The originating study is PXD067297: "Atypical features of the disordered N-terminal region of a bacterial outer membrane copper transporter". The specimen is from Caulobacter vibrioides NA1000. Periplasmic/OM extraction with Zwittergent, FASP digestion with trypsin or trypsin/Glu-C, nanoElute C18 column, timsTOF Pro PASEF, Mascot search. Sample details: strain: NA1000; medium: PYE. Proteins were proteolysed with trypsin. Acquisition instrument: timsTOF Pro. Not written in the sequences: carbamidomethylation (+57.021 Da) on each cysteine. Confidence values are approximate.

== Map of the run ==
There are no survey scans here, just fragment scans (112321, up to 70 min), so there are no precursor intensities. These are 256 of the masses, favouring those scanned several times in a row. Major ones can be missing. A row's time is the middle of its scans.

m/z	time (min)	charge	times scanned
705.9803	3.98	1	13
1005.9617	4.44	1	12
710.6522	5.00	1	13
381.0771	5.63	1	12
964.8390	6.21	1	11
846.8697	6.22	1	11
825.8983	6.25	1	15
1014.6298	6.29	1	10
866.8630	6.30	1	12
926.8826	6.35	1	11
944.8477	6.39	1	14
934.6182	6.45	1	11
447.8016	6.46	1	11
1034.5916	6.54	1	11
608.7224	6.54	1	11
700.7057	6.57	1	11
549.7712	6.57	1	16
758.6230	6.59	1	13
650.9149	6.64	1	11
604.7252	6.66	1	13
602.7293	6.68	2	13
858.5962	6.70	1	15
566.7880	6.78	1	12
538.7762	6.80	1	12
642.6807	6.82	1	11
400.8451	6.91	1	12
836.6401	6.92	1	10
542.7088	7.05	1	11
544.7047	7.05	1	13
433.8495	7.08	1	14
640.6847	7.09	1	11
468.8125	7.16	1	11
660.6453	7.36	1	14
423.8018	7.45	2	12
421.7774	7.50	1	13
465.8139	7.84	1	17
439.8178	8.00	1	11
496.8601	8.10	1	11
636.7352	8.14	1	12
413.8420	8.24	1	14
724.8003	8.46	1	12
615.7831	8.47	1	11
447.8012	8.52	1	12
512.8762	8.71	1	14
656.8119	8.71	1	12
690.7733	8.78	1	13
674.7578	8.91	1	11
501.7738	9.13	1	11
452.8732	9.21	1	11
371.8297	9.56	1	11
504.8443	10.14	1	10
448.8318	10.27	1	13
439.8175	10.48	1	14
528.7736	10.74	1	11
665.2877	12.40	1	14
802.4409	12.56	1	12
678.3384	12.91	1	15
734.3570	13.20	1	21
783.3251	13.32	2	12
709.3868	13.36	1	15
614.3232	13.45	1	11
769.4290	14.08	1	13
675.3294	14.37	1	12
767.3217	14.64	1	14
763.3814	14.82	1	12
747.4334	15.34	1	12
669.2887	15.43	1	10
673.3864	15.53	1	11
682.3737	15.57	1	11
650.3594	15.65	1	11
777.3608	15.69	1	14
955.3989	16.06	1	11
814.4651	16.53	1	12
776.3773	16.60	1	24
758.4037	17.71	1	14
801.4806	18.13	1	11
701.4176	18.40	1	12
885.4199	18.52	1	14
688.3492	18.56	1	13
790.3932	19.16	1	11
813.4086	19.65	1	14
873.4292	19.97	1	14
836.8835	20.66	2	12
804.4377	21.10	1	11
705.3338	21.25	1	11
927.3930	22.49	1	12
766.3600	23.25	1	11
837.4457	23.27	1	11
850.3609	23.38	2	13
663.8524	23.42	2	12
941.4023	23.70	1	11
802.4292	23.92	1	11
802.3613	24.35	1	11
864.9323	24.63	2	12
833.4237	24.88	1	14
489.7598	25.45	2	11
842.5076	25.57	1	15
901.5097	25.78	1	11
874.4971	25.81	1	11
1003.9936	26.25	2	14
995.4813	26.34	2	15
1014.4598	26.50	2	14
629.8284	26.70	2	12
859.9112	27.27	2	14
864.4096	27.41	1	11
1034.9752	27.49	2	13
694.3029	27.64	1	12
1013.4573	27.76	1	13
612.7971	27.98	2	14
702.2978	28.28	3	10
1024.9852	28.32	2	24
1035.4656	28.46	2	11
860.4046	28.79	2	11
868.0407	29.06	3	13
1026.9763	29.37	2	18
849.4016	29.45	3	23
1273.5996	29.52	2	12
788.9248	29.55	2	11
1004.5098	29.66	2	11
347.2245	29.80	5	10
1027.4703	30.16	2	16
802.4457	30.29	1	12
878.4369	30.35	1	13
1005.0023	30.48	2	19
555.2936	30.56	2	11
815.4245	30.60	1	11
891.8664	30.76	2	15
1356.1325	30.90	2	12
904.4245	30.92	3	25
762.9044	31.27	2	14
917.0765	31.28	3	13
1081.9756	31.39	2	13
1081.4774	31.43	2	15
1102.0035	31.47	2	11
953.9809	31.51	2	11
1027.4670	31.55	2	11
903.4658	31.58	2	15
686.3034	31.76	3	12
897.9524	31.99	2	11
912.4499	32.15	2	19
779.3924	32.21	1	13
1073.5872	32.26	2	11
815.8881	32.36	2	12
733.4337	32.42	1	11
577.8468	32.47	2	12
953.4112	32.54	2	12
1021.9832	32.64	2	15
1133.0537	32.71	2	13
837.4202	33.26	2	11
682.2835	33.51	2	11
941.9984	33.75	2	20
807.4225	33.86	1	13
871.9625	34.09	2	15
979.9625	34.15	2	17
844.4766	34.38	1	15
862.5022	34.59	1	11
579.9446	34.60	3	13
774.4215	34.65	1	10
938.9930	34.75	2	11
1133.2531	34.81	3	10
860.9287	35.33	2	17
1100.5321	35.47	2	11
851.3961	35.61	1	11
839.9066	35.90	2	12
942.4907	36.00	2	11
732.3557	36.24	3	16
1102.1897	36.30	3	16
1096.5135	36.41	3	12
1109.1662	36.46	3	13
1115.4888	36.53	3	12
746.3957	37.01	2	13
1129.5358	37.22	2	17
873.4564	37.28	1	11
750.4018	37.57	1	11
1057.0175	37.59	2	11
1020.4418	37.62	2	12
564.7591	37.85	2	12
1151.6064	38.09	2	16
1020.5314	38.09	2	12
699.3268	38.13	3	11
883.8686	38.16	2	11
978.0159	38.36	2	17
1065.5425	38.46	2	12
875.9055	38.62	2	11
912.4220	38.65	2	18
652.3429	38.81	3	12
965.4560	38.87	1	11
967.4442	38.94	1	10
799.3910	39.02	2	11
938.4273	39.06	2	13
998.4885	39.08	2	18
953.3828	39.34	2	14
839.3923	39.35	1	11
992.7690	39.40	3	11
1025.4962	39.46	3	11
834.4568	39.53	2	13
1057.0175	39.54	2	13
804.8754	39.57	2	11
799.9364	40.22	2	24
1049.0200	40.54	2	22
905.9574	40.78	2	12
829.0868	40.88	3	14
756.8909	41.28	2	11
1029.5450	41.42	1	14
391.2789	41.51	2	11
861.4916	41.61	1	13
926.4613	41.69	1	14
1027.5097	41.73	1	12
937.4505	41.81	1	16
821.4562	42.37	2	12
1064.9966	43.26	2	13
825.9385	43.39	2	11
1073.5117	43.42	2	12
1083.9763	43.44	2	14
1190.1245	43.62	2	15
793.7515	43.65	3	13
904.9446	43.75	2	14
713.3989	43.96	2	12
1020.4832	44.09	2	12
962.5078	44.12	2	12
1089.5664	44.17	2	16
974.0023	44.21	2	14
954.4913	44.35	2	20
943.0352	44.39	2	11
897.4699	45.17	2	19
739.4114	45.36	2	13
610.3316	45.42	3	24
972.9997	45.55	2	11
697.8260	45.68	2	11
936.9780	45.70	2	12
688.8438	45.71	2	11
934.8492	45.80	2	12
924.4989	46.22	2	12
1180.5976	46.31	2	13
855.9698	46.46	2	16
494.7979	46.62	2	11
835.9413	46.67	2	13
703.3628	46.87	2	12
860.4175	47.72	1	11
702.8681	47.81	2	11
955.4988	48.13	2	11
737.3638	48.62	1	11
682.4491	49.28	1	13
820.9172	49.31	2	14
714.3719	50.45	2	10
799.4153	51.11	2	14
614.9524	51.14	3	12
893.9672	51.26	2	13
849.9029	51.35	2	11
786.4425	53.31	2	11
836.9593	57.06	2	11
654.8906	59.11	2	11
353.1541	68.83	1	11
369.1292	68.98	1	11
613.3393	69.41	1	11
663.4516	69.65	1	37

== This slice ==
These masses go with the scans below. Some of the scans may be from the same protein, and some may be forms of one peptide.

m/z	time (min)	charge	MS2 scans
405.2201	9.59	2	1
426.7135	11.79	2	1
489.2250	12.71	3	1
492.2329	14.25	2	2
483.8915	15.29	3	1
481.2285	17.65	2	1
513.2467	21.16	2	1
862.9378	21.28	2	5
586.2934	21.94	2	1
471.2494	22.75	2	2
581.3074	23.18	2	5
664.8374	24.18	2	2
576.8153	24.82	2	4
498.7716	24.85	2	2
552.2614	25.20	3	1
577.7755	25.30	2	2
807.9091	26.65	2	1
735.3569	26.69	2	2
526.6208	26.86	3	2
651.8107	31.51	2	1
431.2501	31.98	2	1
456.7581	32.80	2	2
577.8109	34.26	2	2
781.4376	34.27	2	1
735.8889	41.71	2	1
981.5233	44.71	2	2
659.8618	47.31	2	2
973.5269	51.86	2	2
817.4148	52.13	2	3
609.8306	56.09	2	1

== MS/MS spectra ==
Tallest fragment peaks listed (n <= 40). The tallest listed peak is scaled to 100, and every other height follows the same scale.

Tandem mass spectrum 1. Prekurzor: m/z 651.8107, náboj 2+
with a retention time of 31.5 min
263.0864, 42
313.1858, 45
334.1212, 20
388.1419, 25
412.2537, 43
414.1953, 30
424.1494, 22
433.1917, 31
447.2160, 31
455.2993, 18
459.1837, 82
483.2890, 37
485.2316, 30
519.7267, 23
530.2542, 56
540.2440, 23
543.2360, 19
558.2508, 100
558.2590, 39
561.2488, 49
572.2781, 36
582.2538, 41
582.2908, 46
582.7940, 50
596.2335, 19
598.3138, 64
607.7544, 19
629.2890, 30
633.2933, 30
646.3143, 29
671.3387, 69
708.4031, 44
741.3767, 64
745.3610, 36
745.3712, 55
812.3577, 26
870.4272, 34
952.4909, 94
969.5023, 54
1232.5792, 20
Best match: GSDQAVLAQVADE, probability 0.99
From: N-succinylarginine dihydrolase 1 (astB1, Q9AAL4)
What each peak is: y2 at 263.0864, int LAQ at 313.1858, y3 at 334.1212, b4 at 388.1419, int QAVL at 412.2537, int DQAV at 414.1953, y4 at 433.1917, b5 at 459.1837, a6 at 530.2542, b6-H2O at 540.2440, y5-H2O at 543.2360, b6 at 558.2508, y5 at 561.2488, b7 at 671.3387, y7 at 745.3712, b9 at 870.4272, b10 at 969.5023

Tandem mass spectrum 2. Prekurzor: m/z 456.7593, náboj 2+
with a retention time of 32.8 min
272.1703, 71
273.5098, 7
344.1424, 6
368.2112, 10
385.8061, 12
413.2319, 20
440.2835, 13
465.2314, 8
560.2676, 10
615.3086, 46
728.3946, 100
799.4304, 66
Best match: LALDIDPR, probability 0.99
From: Large ribosomal subunit protein bL31 (rpmE, B8H4M5)
What each peak is: y2 at 272.1703, int DID at 344.1424, b4 at 413.2319, y5 at 615.3086, y6 at 728.3946, y7 at 799.4304

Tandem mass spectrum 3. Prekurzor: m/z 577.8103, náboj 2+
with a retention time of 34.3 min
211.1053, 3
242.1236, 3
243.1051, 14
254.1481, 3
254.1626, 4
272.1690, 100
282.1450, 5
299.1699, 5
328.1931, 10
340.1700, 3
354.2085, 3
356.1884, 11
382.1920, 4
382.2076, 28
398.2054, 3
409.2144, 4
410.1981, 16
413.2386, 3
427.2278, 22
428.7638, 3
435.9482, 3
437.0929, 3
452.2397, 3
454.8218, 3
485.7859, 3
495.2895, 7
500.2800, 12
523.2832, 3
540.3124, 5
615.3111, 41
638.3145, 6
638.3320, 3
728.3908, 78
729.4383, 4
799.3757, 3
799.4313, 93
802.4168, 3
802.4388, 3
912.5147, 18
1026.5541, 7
Compared with scan 2, this peptide measures about 242.10 Da heavier. Shared peaks include scan 2's y2, y5, y6 and y7.
Best match: GANLALDIDPR, probability 0.99
From: Large ribosomal subunit protein bL31 (rpmE, B8H4M5)
What each peak is: b3 at 243.1051, y2-H2O at 254.1626, y2 at 272.1690, int ANL at 299.1699, b4 at 356.1884, b5-H2O at 409.2144, b5-NH3 at 410.1981, int LALD at 413.2386, b5 at 427.2278, y4 at 500.2800, b6-NH3 at 523.2832, b6 at 540.3124, y5 at 615.3111, b7-NH3 at 638.3145, y6 at 728.3908, y7 at 799.4313, y8 at 912.5147, y9 at 1026.5541

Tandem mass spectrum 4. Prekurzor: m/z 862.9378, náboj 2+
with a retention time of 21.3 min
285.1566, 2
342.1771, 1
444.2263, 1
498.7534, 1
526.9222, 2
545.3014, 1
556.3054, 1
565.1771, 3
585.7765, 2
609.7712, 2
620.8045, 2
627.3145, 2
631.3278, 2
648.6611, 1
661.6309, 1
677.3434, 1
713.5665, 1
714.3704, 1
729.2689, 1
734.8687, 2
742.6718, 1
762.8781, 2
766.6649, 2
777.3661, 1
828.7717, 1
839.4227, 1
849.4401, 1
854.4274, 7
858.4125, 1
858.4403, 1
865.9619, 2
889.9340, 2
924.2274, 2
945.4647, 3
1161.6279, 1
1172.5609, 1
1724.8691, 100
Best match: SLGNIASHSNAGAVSSPR, probability 0.90
From: N-succinylarginine dihydrolase 1 (astB1, Q9AAL4)
What each peak is: y3-NH3 at 342.1771, y5 at 545.3014, b6 at 556.3054, y13^2+ at 620.8045, y14^2+ at 677.3434, y16^2+ at 762.8781, parent-NH3^2+ at 854.4274, y9 at 858.4403, y10 at 945.4647, parent at 1724.8691

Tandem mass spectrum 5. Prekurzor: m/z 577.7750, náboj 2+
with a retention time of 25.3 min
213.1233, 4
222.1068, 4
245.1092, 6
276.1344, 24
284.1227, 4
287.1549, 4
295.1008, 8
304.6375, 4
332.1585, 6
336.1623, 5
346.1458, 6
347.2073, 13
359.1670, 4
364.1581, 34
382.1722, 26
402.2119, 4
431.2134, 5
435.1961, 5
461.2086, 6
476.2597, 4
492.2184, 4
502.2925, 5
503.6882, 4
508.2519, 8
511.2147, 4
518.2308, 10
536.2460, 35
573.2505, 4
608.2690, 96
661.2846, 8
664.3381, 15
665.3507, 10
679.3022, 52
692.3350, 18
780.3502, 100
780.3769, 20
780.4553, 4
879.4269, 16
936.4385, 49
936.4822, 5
Best match: AFGVTAPEHPE, probability 0.99
From: Competence/damage-inducible protein CinA (CCNA_02756, A0A0H3CBF9)
What each peak is: y2 at 245.1092, b3 at 276.1344, y5^2+ at 304.6375, y3-H2O at 364.1581, y3 at 382.1722, y8-H2O^2+ at 431.2134, int APEH at 435.1961, b5 at 476.2597, y4 at 511.2147, y5 at 608.2690, y6-H2O at 661.2846, y6 at 679.3022, y7 at 780.3502, y8 at 879.4269, y9 at 936.4385

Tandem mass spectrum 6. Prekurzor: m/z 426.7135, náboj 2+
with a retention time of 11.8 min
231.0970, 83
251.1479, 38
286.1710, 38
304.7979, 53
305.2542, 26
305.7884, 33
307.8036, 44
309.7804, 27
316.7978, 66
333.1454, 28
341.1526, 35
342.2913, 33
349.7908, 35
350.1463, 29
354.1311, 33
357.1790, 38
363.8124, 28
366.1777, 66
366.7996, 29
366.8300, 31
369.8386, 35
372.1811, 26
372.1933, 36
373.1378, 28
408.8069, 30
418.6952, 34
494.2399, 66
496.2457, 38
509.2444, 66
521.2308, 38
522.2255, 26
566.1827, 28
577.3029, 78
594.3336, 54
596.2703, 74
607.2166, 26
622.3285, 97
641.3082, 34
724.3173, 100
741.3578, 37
Best match: KQDIHPD, probability 0.90
From: Large ribosomal subunit protein bL31 (rpmE, B8H4M5)
What each peak is: y2 at 231.0970, y3-H2O at 350.1463, int QDI at 357.1790, int DIH at 366.1777, b3 at 372.1933, a5 at 594.3336, y5 at 596.2703, b5 at 622.3285, y6 at 724.3173

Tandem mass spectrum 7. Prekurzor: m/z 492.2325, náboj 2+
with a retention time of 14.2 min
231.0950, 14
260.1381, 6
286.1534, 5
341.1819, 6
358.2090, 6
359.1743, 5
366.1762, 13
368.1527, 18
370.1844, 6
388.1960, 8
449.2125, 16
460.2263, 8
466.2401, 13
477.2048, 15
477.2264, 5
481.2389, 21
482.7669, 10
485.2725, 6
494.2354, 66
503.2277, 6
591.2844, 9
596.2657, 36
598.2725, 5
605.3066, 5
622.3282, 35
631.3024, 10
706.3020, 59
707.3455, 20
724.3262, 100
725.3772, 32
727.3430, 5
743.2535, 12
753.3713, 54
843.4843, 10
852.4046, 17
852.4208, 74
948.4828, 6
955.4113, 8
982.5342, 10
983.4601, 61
Against scan 6, this peptide measures about 131.04 Da heavier. The peaks in common include scan 6's y2, y5 and y6. Shifted by that mass: scan 6's b3 to 503.2277 (b4 here), b5 to 753.3713 (b6 here).
Best match: MKQDIHPD, probability 0.99
From: Large ribosomal subunit protein bL31 (rpmE, B8H4M5)
What each peak is: y2 at 231.0950, b2 at 260.1381, int DIH at 366.1762, y3 at 368.1527, b3-H2O at 370.1844, b3 at 388.1960, y4 at 481.2389, int KQDI at 485.2725, int QDIH at 494.2354, b4 at 503.2277, y5 at 596.2657, y6-H2O at 706.3020, y6 at 724.3262, a6 at 725.3772, b6 at 753.3713, y7 at 852.4208, parent at 983.4601

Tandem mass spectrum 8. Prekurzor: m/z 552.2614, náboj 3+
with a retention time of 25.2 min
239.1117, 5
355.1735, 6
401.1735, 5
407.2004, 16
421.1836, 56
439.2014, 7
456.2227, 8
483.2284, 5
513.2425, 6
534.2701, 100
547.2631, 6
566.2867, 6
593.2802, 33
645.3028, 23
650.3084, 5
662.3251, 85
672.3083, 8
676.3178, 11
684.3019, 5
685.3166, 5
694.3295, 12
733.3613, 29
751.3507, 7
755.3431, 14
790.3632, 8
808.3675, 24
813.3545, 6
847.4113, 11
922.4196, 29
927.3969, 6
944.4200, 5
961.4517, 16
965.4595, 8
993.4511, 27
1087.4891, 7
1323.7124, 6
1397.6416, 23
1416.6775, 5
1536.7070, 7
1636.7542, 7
Best match: THPAWTGGNAQLMDR, probability 0.99
From: Large ribosomal subunit protein bL31 (rpmE, B8H4M5)
What each peak is: b2 at 239.1117, int PAW at 355.1735, b4 at 407.2004, y3 at 421.1836, int PAWT at 456.2227, int PAWTG at 513.2425, y4 at 534.2701, b5 at 593.2802, y5-NH3 at 645.3028, y5 at 662.3251, b6-H2O at 676.3178, b6 at 694.3295, y6 at 733.3613, b7 at 751.3507, b8-H2O at 790.3632, b8 at 808.3675, y7 at 847.4113, b9 at 922.4196, y9-NH3 at 944.4200, y9 at 961.4517, a10 at 965.4595, b10 at 993.4511, y13 at 1416.6775, y14-NH3 at 1536.7070

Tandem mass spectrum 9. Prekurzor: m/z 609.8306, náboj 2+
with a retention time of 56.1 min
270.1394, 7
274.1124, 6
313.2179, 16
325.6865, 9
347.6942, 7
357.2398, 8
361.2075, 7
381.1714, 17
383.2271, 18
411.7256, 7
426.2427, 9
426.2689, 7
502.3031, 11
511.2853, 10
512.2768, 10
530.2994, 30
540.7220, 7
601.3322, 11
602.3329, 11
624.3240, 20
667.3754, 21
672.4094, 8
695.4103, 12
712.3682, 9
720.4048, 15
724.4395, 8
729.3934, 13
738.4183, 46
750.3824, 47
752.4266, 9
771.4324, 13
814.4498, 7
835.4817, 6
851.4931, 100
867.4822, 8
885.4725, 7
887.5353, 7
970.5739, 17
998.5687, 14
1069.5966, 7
Best match: LAGVQPTALFAM, probability 0.99
From: N-succinylarginine dihydrolase 1 (astB1, Q9AAL4)
What each peak is: int PTAL at 383.2271, int PTALF at 530.2994, int PTALFA at 601.3322, b7 at 667.3754, b8-H2O at 720.4048, b8 at 738.4183, y7 at 750.3824, b9 at 851.4931, a10 at 970.5739, b10 at 998.5687, b11 at 1069.5966

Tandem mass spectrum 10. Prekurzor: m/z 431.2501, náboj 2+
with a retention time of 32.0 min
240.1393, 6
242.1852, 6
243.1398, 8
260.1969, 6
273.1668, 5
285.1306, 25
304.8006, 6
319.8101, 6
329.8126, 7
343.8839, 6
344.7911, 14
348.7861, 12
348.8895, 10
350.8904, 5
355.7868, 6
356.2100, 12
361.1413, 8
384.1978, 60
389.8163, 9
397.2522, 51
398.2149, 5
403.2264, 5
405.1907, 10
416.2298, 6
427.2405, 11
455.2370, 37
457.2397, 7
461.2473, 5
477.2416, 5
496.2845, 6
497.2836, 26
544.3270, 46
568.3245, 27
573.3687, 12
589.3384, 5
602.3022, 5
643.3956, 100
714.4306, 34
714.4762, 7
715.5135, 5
Best match: FAVFHLK, probability 0.99
From: Phenylpropionate dioxygenase ferredoxin reductase subunit (CCNA_03640, A0A0H3CFH7)
What each peak is: y2-H2O at 242.1852, y2 at 260.1969, y3 at 397.2522, int AVFH at 455.2370, int VFHL at 497.2836, y4 at 544.3270, b5 at 602.3022, y5 at 643.3956, y6 at 714.4306

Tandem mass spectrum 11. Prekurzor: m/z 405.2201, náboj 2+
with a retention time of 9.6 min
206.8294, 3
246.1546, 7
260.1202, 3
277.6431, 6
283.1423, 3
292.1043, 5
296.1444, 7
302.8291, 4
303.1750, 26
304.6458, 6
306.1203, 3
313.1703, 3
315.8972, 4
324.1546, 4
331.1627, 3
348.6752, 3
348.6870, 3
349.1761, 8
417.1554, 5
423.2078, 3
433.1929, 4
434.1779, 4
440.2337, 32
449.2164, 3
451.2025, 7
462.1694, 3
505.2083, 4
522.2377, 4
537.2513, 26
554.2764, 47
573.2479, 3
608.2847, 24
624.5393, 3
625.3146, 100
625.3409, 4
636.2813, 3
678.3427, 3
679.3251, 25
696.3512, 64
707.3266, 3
Best match: LAANHGAR, probability 0.99
From: N-succinylarginine dihydrolase 1 (astB1, Q9AAL4)
What each peak is: y2 at 246.1546, y5^2+ at 277.6431, y3 at 303.1750, y6-NH3^2+ at 304.6458, y7^2+ at 348.6752, y4-NH3 at 423.2078, y4 at 440.2337, y5-NH3 at 537.2513, y5 at 554.2764, y6-NH3 at 608.2847, y6 at 625.3146, y7-NH3 at 679.3251, y7 at 696.3512

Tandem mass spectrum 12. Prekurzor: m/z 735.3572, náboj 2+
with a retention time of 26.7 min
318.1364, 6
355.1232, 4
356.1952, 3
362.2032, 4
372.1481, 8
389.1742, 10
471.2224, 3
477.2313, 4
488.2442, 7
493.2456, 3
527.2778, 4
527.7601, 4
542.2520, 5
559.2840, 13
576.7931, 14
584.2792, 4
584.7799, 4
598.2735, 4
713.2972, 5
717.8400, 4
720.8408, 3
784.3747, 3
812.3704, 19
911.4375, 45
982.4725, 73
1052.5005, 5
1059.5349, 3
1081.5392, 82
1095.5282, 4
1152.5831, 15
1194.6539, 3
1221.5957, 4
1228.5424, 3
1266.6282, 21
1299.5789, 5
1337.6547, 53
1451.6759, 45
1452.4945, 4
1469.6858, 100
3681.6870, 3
Best match: AGAFHNDVVAVANAN, probability 0.99
From: N-succinylarginine dihydrolase 1 (astB1, Q9AAL4)
What each peak is: y3 at 318.1364, int AVAN at 356.1952, y4-NH3 at 372.1481, y4 at 389.1742, y5-NH3 at 471.2224, y5 at 488.2442, y6-NH3 at 542.2520, y6 at 559.2840, b12^2+ at 576.7931, b6 at 598.2735, b7 at 713.2972, a8 at 784.3747, b8 at 812.3704, b9 at 911.4375, b10 at 982.4725, b11 at 1081.5392, b12 at 1152.5831, b13 at 1266.6282, b14 at 1337.6547

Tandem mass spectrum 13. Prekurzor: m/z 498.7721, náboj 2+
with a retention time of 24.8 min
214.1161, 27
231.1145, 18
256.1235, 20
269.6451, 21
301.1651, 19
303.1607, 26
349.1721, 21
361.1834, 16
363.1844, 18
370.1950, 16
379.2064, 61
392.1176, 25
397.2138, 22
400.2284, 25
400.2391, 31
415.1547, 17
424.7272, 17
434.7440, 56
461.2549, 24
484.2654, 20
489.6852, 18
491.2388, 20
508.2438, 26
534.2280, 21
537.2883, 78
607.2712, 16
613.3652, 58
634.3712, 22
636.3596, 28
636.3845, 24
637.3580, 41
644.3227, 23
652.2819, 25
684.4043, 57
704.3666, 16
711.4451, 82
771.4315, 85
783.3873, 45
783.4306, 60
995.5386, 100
Best match: NVFVHGAPR, probability 0.99
From: N-succinylarginine dihydrolase 1 (astB1, Q9AAL4)
What each peak is: b2 at 214.1161, b3 at 361.1834, b7^2+ at 363.1844, y4 at 400.2284, y5 at 537.2883, y6 at 636.3596, y7 at 783.4306

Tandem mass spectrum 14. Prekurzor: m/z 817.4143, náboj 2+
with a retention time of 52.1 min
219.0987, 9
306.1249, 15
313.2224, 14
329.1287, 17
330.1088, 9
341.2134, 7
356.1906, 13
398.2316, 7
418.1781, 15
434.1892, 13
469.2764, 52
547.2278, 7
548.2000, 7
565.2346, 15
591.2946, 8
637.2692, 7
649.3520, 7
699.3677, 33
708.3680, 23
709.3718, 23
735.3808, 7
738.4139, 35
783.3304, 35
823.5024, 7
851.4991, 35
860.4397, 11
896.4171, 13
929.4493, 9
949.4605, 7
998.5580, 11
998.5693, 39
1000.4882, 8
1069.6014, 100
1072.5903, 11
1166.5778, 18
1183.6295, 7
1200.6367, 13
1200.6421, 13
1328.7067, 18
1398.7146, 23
Compared with scan 9, the neutral mass is about 415.17 Da heavier. The peaks in common include that scan's b8, b9, b10 and b11.
Best match: LAGVQPTALFAMQSAE, probability 0.99
From: N-succinylarginine dihydrolase 1 (astB1, Q9AAL4)
What each peak is: y2 at 219.0987, y3 at 306.1249, a4 at 313.2224, b4 at 341.2134, int AGVQ at 356.1906, int AMQS at 418.1781, y4 at 434.1892, b5 at 469.2764, y5-H2O at 547.2278, y5-NH3 at 548.2000, y5 at 565.2346, b8 at 738.4139, y7 at 783.3304, a9 at 823.5024, b9 at 851.4991, y8 at 896.4171, y9-H2O at 949.4605, b10 at 998.5693, b11 at 1069.6014, b12-NH3 at 1183.6295, b12 at 1200.6421, b13 at 1328.7067, b14-NH3 at 1398.7146

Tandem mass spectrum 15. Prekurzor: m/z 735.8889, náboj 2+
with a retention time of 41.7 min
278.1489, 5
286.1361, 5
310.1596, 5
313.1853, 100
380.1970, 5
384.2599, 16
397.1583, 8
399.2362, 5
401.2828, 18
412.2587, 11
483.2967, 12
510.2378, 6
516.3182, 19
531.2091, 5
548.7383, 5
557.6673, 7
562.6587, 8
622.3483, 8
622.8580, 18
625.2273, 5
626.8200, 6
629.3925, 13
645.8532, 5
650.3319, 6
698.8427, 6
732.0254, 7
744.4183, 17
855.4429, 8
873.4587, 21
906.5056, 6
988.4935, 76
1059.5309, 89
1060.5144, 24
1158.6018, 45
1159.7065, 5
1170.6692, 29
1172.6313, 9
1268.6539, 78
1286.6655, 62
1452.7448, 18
Best match: LAQVADEDLDLLR, probability 0.99
From: N-succinylarginine dihydrolase 1 (astB1, Q9AAL4)
What each peak is: b3 at 313.1853, y3-NH3 at 384.2599, y3 at 401.2828, b4 at 412.2587, b5 at 483.2967, y4 at 516.3182, y5 at 629.3925, y6 at 744.4183, y7-H2O at 855.4429, y7 at 873.4587, y8 at 988.4935, y9 at 1059.5309, y10 at 1158.6018, y11-H2O at 1268.6539, y11 at 1286.6655

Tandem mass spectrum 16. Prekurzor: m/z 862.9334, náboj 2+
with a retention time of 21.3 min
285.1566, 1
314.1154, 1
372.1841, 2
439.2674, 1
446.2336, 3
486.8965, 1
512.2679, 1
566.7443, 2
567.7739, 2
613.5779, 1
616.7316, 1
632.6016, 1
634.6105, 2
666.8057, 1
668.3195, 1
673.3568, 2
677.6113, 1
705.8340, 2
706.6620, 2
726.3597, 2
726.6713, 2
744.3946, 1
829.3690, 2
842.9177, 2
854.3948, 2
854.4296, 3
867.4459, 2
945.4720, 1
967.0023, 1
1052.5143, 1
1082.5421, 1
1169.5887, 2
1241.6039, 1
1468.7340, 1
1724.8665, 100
Best match: SLGNIASHSNAGAVSSPR, probability 0.90
From: N-succinylarginine dihydrolase 1 (astB1, Q9AAL4)
What each peak is: b4 at 372.1841, y4 at 446.2336, y7 at 673.3568, y8 at 744.3946, parent-NH3^2+ at 854.4296, b9 at 867.4459, y10 at 945.4720, b11 at 1052.5143, y11 at 1082.5421, y12 at 1169.5887, parent at 1724.8665

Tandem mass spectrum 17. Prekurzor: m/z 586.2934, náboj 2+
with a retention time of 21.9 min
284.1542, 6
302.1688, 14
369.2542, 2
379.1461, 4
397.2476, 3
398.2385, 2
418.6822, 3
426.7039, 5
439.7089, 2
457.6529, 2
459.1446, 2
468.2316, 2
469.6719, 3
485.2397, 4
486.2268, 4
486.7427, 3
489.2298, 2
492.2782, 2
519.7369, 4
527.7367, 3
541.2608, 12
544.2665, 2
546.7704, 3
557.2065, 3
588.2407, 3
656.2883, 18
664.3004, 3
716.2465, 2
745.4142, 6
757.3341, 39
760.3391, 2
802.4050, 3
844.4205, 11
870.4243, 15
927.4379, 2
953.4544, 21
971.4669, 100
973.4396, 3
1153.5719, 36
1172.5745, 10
Best match: TVTLTDGSSYK, probability 0.99
From: Large ribosomal subunit protein bL31 (rpmE, B8H4M5)
What each peak is: b3 at 302.1688, b4-H2O at 397.2476, y8-H2O^2+ at 426.7039, y5 at 541.2608, y6 at 656.2883, y7 at 757.3341, y8 at 870.4243, y9-H2O at 953.4544, y9 at 971.4669

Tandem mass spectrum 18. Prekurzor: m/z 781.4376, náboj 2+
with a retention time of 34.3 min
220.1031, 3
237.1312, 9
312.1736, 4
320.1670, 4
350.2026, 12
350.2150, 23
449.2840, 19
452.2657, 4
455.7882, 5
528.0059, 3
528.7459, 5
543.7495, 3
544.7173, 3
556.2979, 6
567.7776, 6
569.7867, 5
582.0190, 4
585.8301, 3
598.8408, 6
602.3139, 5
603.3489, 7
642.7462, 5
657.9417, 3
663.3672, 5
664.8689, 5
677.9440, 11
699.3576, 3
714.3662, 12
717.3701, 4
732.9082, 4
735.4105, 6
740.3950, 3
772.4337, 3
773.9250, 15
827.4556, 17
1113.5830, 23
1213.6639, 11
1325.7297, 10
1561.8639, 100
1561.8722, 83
Best match: VHLVTANLGTMLHR, probability 0.99
From: N-succinylarginine dihydrolase 1 (astB1, Q9AAL4)
What each peak is: b2 at 237.1312, y2 at 312.1736, b3 at 350.2150, b4 at 449.2840, y4 at 556.2979, b6-H2O at 603.3489, y12^2+ at 663.3672, y6 at 714.3662, b7 at 735.4105, parent-H2O^2+ at 772.4337, y7 at 827.4556, y10 at 1113.5830, y12 at 1325.7297

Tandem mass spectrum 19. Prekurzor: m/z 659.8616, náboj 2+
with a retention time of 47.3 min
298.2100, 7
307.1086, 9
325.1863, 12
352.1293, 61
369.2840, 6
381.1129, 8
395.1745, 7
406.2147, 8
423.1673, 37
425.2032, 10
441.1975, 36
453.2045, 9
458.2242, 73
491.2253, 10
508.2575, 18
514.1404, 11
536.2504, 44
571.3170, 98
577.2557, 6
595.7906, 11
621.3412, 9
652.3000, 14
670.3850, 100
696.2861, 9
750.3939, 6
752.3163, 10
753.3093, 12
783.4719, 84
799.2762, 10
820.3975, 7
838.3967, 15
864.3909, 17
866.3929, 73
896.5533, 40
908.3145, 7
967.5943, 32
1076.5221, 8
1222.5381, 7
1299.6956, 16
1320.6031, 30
Best match: GYMALIVPVEAR, probability 0.90
From: N-succinylarginine dihydrolase 1 (astB1, Q9AAL4)
What each peak is: int ALI at 298.2100, b3 at 352.1293, a4 at 395.1745, b4 at 423.1673, a5 at 508.2575, b5 at 536.2504, y5 at 571.3170, y6 at 670.3850, y7 at 783.4719, y8 at 896.5533, y9 at 967.5943

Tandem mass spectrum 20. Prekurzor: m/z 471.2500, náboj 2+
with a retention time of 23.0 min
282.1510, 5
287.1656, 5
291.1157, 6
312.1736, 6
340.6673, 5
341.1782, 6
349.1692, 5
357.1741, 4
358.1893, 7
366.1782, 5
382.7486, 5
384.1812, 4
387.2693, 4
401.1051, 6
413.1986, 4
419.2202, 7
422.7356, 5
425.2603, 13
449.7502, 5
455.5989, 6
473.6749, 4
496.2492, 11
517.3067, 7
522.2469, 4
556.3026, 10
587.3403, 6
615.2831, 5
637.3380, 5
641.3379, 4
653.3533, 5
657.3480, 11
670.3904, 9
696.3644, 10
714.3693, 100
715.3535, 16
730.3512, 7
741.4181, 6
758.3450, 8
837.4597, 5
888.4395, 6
Against scan 18, the neutral mass is about 620.38 Da lighter. The peaks in common include scan 18's y2, y4 and y6.
Best match: NLGTMLHR, probability 0.99
From: N-succinylarginine dihydrolase 1 (astB1, Q9AAL4)
What each peak is: y2 at 312.1736, y3 at 425.2603, y4 at 556.3026, y5 at 657.3480, y6-H2O at 696.3644, y6 at 714.3693

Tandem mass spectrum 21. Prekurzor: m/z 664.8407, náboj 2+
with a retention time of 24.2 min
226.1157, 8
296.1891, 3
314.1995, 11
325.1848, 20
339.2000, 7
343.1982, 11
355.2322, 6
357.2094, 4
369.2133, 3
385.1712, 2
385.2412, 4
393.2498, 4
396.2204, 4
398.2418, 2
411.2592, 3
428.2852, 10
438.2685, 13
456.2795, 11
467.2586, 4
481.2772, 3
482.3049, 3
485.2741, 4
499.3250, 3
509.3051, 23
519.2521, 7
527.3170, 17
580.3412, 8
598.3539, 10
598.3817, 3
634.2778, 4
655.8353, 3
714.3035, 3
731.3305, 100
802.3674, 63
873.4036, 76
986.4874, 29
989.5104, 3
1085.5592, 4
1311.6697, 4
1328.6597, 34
Best match: AATVLAAPDTADGR, probability 0.99
From: N-succinylarginine dihydrolase 1 (astB1, Q9AAL4)
What each peak is: b3-H2O at 226.1157, b4-H2O at 325.1848, b4 at 343.1982, int VLAA at 355.2322, int APDT at 385.1712, int ATVL at 385.2412, a5 at 428.2852, b5-H2O at 438.2685, b5 at 456.2795, a6 at 499.3250, b6-H2O at 509.3051, y5 at 519.2521, b6 at 527.3170, b7-H2O at 580.3412, b7 at 598.3539, y6 at 634.2778, parent-H2O^2+ at 655.8353, y7-NH3 at 714.3035, y7 at 731.3305, y8 at 802.3674, y9 at 873.4036, y10 at 986.4874, y11 at 1085.5592

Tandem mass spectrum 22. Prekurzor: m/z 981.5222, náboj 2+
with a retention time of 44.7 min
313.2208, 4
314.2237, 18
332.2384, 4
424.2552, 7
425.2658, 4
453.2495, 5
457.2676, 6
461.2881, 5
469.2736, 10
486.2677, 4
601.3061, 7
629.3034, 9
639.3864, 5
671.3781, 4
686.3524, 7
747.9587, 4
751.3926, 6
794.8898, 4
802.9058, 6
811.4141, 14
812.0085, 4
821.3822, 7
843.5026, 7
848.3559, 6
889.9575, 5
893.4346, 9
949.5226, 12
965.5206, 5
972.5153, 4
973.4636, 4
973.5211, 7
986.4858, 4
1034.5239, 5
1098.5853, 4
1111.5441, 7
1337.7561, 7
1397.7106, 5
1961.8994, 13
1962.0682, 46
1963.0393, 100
Compared with scan 14, this peptide measures about 328.22 Da heavier. Recurring here: that scan's b5. Moved by the same mass: that scan's y5 to 893.4346 (y8 here), y7 to 1111.5441 (y10 here).
Best match: LAGVQPTALFAM(+15.99)QSAEAIK, probability 0.60
From: N-succinylarginine dihydrolase 1 (astB1, Q9AAL4), if the peptide is right
What each peak is: y3-H2O at 313.2208, b5 at 469.2736, y15-NH3^2+ at 802.9058, y15^2+ at 811.4141, y8 at 893.4346, parent-CH4SO^2+ at 949.5226, parent-H2O^2+ at 972.5153, y10 at 1111.5441

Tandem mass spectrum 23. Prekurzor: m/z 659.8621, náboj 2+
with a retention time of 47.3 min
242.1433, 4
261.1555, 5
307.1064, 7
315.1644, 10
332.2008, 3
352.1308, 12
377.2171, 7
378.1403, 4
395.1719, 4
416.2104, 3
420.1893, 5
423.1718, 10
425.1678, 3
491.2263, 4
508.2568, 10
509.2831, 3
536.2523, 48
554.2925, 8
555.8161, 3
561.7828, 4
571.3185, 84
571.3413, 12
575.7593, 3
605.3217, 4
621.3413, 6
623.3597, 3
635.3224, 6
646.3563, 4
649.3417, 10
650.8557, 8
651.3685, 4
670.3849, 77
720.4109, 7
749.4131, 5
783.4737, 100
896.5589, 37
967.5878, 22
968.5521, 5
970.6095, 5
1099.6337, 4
Same precursor as scan 19 and at about the same time. Shared peaks include that scan's b3, b4, b5, y5, y6, y7, y8 and y9.
Best match: GYMALIVPVEAR, probability 0.90
From: N-succinylarginine dihydrolase 1 (astB1, Q9AAL4)
What each peak is: b3 at 352.1308, a4 at 395.1719, b4 at 423.1718, a5 at 508.2568, b5 at 536.2523, y5-NH3 at 554.2925, y5 at 571.3185, a6 at 621.3413, b6 at 649.3417, parent-H2O^2+ at 650.8557, y6 at 670.3849, y7 at 783.4737, y8 at 896.5589, y9 at 967.5878

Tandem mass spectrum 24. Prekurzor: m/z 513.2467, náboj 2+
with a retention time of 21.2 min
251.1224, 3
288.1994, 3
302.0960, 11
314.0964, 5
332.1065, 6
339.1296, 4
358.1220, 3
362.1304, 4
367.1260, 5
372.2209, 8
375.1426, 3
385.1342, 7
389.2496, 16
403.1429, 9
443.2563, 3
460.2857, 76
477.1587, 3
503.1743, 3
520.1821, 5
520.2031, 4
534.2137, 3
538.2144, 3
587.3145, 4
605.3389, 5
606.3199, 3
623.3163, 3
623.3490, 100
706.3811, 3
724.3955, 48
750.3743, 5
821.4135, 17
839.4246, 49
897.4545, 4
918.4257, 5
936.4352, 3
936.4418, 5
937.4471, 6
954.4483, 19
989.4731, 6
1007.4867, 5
Best match: ADDTYATLR, probability 0.99
From: N-succinylarginine dihydrolase 1 (astB1, Q9AAL4)
What each peak is: y2 at 288.1994, b3 at 302.0960, int DDT-H2O at 314.0964, int DDT at 332.1065, y3-NH3 at 372.2209, b4-H2O at 385.1342, y3 at 389.2496, b4 at 403.1429, y4-NH3 at 443.2563, y4 at 460.2857, y5-H2O at 605.3389, y5-NH3 at 606.3199, y5 at 623.3490, y6-H2O at 706.3811, y6 at 724.3955, y7-H2O at 821.4135, y7 at 839.4246, y8-H2O at 936.4418, y8-H2O 13C at 937.4471, y8 at 954.4483

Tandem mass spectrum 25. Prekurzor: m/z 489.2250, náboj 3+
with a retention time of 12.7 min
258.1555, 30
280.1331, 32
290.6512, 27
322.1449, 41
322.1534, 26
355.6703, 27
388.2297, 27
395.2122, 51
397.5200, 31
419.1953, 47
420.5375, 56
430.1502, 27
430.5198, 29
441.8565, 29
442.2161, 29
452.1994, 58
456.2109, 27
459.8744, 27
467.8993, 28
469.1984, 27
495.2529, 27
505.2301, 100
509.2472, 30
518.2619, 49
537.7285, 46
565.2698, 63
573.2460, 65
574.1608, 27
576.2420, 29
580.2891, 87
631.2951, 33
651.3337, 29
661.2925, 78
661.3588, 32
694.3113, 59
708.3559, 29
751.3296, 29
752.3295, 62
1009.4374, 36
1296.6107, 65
Best match: AAHLGDEGAANHM(+15.99)R, probability 0.70
From: N-succinylarginine dihydrolase 1 (astB1, Q9AAL4), if the peptide is right
What each peak is: y2-CH4SO at 258.1555, y2 at 322.1534, y3-CH4SO at 395.2122, b6 at 565.2698, y4 at 573.2460, y5-CH4SO at 580.2891, b7 at 694.3113, b8 at 751.3296, y10-CH4SO at 1009.4374

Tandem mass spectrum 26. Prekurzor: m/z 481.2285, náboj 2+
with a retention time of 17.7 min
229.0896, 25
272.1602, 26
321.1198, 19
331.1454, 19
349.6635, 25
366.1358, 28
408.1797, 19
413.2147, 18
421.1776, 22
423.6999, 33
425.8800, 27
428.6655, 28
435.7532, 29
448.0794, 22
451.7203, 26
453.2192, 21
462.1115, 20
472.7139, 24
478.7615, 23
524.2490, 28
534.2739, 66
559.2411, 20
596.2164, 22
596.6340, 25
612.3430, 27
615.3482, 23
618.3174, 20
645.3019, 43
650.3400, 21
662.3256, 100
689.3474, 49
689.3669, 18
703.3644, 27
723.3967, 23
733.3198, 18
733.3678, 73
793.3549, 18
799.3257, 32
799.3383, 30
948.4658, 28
Compared with scan 8, the neutral mass is about 693.32 Da lighter. Shared peaks include scan 8's y4, y5 and y6.
Best match: GGNAQLMDR, probability 0.70
From: Large ribosomal subunit protein bL31 (rpmE, B8H4M5), if the peptide is right
What each peak is: b3 at 229.0896, parent-NH3^2+ at 472.7139, b6-NH3 at 524.2490, y4 at 534.2739, y5-NH3 at 645.3019, y5 at 662.3256, y6 at 733.3678

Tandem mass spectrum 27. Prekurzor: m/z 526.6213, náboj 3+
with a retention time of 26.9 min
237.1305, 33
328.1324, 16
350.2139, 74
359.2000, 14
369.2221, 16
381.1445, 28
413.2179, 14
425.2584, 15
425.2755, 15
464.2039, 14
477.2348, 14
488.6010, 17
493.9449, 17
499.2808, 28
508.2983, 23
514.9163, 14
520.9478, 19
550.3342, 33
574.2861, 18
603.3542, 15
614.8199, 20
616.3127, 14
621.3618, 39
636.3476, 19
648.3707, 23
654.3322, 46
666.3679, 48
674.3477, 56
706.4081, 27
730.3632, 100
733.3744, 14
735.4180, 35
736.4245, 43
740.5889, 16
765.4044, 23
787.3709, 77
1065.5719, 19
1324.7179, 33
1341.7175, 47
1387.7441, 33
Against scan 18, this peptide measures about 15.98 Da heavier. The peaks in common include that scan's b2, b3 and b7. Moved by the same mass: scan 18's y6 to 730.3632, y12 to 1341.7175.
Best match: VHLVTANLGTM(+15.99)LHR, probability 0.99
From: N-succinylarginine dihydrolase 1 (astB1, Q9AAL4)
What each peak is: b2 at 237.1305, b3 at 350.2139, b7-H2O^2+ at 359.2000, y7-H2O^2+ at 413.2179, y3 at 425.2584, parent-NH3^3+ at 520.9478, b5 at 550.3342, b6-H2O at 603.3542, y11^2+ at 614.8199, b6 at 621.3618, y6 at 730.3632, b7 at 735.4180, y10-CH4SO at 1065.5719, y12-NH3 at 1324.7179, y12 at 1341.7175

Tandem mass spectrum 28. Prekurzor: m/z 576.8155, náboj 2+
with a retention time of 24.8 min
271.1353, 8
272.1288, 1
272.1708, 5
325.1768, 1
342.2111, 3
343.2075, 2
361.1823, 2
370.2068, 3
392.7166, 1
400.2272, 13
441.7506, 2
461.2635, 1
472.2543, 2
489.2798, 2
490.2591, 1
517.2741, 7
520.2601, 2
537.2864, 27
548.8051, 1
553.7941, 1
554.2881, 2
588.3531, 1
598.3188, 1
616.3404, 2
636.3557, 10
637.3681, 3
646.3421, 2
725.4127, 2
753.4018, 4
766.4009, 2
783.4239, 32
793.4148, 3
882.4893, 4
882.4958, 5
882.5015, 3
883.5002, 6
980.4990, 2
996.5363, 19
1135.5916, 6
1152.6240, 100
Relative to scan 13, this peptide measures about 156.09 Da heavier. Shared peaks include scan 13's y4, y5, y6 and y7. Moved by the same mass: that scan's b2 to 370.2068 (b4 here), b3 to 517.2741 (b5 here).
Best match: GVNVFVHGAPR, probability 0.99
From: N-succinylarginine dihydrolase 1 (astB1, Q9AAL4)
What each peak is: b3 at 271.1353, y2 at 272.1708, a4 at 342.2111, y3 at 343.2075, b4 at 370.2068, y4 at 400.2272, y8^2+ at 441.7506, a5 at 489.2798, y9-NH3^2+ at 490.2591, b5 at 517.2741, y5-NH3 at 520.2601, y5 at 537.2864, b6 at 616.3404, y6 at 636.3557, b7 at 753.4018, y7-NH3 at 766.4009, y7 at 783.4239, y8 at 882.4958, y9 at 996.5363, parent at 1152.6240

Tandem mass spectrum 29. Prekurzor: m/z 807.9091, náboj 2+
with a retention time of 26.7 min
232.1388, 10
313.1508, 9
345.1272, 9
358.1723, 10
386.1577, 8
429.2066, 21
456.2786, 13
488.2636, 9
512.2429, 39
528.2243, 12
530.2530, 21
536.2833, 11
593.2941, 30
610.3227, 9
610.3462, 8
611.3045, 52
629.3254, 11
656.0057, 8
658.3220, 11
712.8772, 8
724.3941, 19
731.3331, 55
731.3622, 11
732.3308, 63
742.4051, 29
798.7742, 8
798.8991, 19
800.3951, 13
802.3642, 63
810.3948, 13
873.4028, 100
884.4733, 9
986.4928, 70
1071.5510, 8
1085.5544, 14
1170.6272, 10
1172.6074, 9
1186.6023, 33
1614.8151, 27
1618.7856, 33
Compared with scan 21, the neutral mass is about 286.14 Da heavier. The peaks in common include that scan's y7, y8, y9, y10 and y11. Shifted by that mass: scan 21's b4 to 629.3254 (b7 here), b5 to 742.4051 (b8 here), b7 to 884.4733 (b10 here).
Best match: TANAATVLAAPDTADGR, probability 0.99
From: N-succinylarginine dihydrolase 1 (astB1, Q9AAL4)
What each peak is: y2 at 232.1388, b4 at 358.1723, b5 at 429.2066, b6-H2O at 512.2429, b6 at 530.2530, b7-H2O at 611.3045, b7 at 629.3254, b8-H2O at 724.3941, y7 at 731.3331, b8 at 742.4051, parent-H2O^2+ at 798.8991, y8 at 802.3642, y9 at 873.4028, b10 at 884.4733, y10 at 986.4928, y11 at 1085.5544, y12 at 1186.6023

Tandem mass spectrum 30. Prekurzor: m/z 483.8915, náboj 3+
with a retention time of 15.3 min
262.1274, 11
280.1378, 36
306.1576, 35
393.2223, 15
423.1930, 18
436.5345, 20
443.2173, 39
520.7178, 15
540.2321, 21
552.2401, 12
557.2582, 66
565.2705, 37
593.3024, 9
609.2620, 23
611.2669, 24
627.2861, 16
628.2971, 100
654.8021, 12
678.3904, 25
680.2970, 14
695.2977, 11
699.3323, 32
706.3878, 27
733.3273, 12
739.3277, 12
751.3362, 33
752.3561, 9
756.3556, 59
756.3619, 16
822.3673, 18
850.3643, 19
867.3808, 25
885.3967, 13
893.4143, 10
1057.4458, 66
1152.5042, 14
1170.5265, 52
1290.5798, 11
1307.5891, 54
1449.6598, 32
Best match: AAHLGDEGAANHMR, probability 0.99
From: N-succinylarginine dihydrolase 1 (astB1, Q9AAL4)
What each peak is: b3-H2O at 262.1274, b3 at 280.1378, y2 at 306.1576, b4 at 393.2223, y12^3+ at 436.5345, y3 at 443.2173, y10-NH3^2+ at 520.7178, y4-NH3 at 540.2321, y4 at 557.2582, b6 at 565.2705, y5-NH3 at 611.2669, y5 at 628.2971, y6 at 699.3323, b8-H2O at 733.3273, y7-NH3 at 739.3277, b8 at 751.3362, y7 at 756.3556, b9 at 822.3673, y8-H2O at 867.3808, y8 at 885.3967, b10 at 893.4143, y10 at 1057.4458, y11-H2O at 1152.5042, y11 at 1170.5265, y12 at 1307.5891, parent at 1449.6598

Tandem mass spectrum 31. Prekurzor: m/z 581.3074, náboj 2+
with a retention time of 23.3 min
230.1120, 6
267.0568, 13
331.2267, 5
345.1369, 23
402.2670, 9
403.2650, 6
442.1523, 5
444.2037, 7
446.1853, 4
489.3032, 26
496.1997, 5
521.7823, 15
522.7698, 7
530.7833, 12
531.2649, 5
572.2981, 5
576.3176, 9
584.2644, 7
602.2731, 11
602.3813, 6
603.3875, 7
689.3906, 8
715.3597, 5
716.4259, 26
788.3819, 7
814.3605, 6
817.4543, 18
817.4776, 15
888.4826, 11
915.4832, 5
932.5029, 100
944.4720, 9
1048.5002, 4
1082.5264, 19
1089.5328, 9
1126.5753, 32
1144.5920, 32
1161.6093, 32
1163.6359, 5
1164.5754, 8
Best match: TQDTNLSAIAK, probability 0.99
From: Competence/damage-inducible protein CinA (CCNA_02756, A0A0H3CBF9)
What each peak is: b2 at 230.1120, y3 at 331.2267, b3 at 345.1369, y4 at 402.2670, int DTNL at 444.2037, b4 at 446.1853, y5 at 489.3032, y10-H2O^2+ at 521.7823, y10^2+ at 530.7833, parent-H2O^2+ at 572.2981, y6 at 602.3813, y7 at 716.4259, b8-NH3 at 814.3605, y8 at 817.4776, y9-NH3 at 915.4832, y9 at 932.5029, b9 at 944.4720, parent at 1161.6093

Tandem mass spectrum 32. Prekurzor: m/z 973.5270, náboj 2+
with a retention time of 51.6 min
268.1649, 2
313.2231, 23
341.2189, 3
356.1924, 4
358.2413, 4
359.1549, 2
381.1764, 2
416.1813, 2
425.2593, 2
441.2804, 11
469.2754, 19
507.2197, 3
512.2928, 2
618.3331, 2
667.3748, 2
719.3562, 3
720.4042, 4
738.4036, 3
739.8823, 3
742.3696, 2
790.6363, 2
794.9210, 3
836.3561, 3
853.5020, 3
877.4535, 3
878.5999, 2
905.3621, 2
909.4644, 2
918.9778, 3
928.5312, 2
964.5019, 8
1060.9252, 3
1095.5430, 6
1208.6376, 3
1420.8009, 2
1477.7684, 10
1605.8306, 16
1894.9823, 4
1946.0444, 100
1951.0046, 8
Relative to scan 14, this peptide measures about 312.23 Da heavier. The peaks in common include that scan's b4, b5 and b8. Moved by the same mass: that scan's y5 to 877.4535 (y8 here), y7 to 1095.5430 (y10 here), y8 to 1208.6376 (y11 here).
Best match: LAGVQPTALFAMQSAEAIK, probability 0.90
From: N-succinylarginine dihydrolase 1 (astB1, Q9AAL4)
What each peak is: y3-H2O at 313.2231, b4 at 341.2189, int AGVQ at 356.1924, int SAEA at 359.1549, a5 at 441.2804, b5 at 469.2754, b7 at 667.3748, b8-H2O at 720.4042, b8 at 738.4036, y15-NH3^2+ at 794.9210, y8 at 877.4535, parent-H2O^2+ at 964.5019, y10 at 1095.5430, y11 at 1208.6376, y14 at 1477.7684, y15 at 1605.8306, parent at 1946.0444

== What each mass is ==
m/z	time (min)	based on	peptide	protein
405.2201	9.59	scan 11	LAANHGAR	astB1
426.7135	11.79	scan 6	KQDIHPD	rpmE
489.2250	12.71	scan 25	AAHLGDEGAANHM(+15.99)R (uncertain)	astB1, if the peptide is right
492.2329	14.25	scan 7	MKQDIHPD	rpmE
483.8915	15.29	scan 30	AAHLGDEGAANHMR	astB1
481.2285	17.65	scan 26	GGNAQLMDR (uncertain)	rpmE, if the peptide is right
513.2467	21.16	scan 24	ADDTYATLR	astB1
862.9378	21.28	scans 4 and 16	SLGNIASHSNAGAVSSPR	astB1
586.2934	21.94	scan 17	TVTLTDGSSYK	rpmE
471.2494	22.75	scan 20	NLGTMLHR	astB1
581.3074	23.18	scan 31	TQDTNLSAIAK	Competence/damage-inducible protein CinA (A0A0H3CBF9)
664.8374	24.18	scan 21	AATVLAAPDTADGR	astB1
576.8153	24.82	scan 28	GVNVFVHGAPR	astB1
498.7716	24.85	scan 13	NVFVHGAPR	astB1
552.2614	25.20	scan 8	THPAWTGGNAQLMDR	rpmE
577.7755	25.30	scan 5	AFGVTAPEHPE	Competence/damage-inducible protein CinA (A0A0H3CBF9)
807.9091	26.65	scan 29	TANAATVLAAPDTADGR	astB1
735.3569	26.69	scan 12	AGAFHNDVVAVANAN	astB1
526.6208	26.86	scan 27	VHLVTANLGTM(+15.99)LHR	astB1
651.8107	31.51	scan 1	GSDQAVLAQVADE	astB1
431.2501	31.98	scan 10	FAVFHLK	Phenylpropionate dioxygenase ferredoxin reductase subunit (A0A0H3CFH7)
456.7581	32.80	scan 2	LALDIDPR	rpmE
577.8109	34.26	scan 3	GANLALDIDPR	rpmE
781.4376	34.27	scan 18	VHLVTANLGTMLHR	astB1
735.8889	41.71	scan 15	LAQVADEDLDLLR	astB1
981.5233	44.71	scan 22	LAGVQPTALFAM(+15.99)QSAEAIK (uncertain)	astB1, if the peptide is right
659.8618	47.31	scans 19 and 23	GYMALIVPVEAR	astB1
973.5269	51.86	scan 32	LAGVQPTALFAMQSAEAIK	astB1
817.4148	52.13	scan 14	LAGVQPTALFAMQSAE	astB1
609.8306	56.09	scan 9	LAGVQPTALFAM	astB1

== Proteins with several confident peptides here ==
- Scans 1, 4, 9, 11, 12, 13, 14, 15, 16, 18, 19, 20, 21, 23, 24, 27, 28, 29, 30 and 32: 17 peptides of N-succinylarginine dihydrolase 1 (astB1, Q9AAL4). These scans cover residues 21-38, 79-97, 107-137, 141-149, 166-198, 217-250 and 305-316 of its 426 residues. Scans 22 and 25 may belong here too.
- Scans 2, 3, 6, 7, 8 and 17: 6 peptides of Large ribosomal subunit protein bL31 (rpmE, B8H4M5). These scans cover residues 1-8, 13-23 and 32-57 of its 76 residues. Scan 26 may belong here too.
- Scans 5 and 31: 2 peptides of Competence/damage-inducible protein CinA (CCNA_02756, A0A0H3CBF9). These scans cover residues 21-31 and 88-98 of its 252 residues.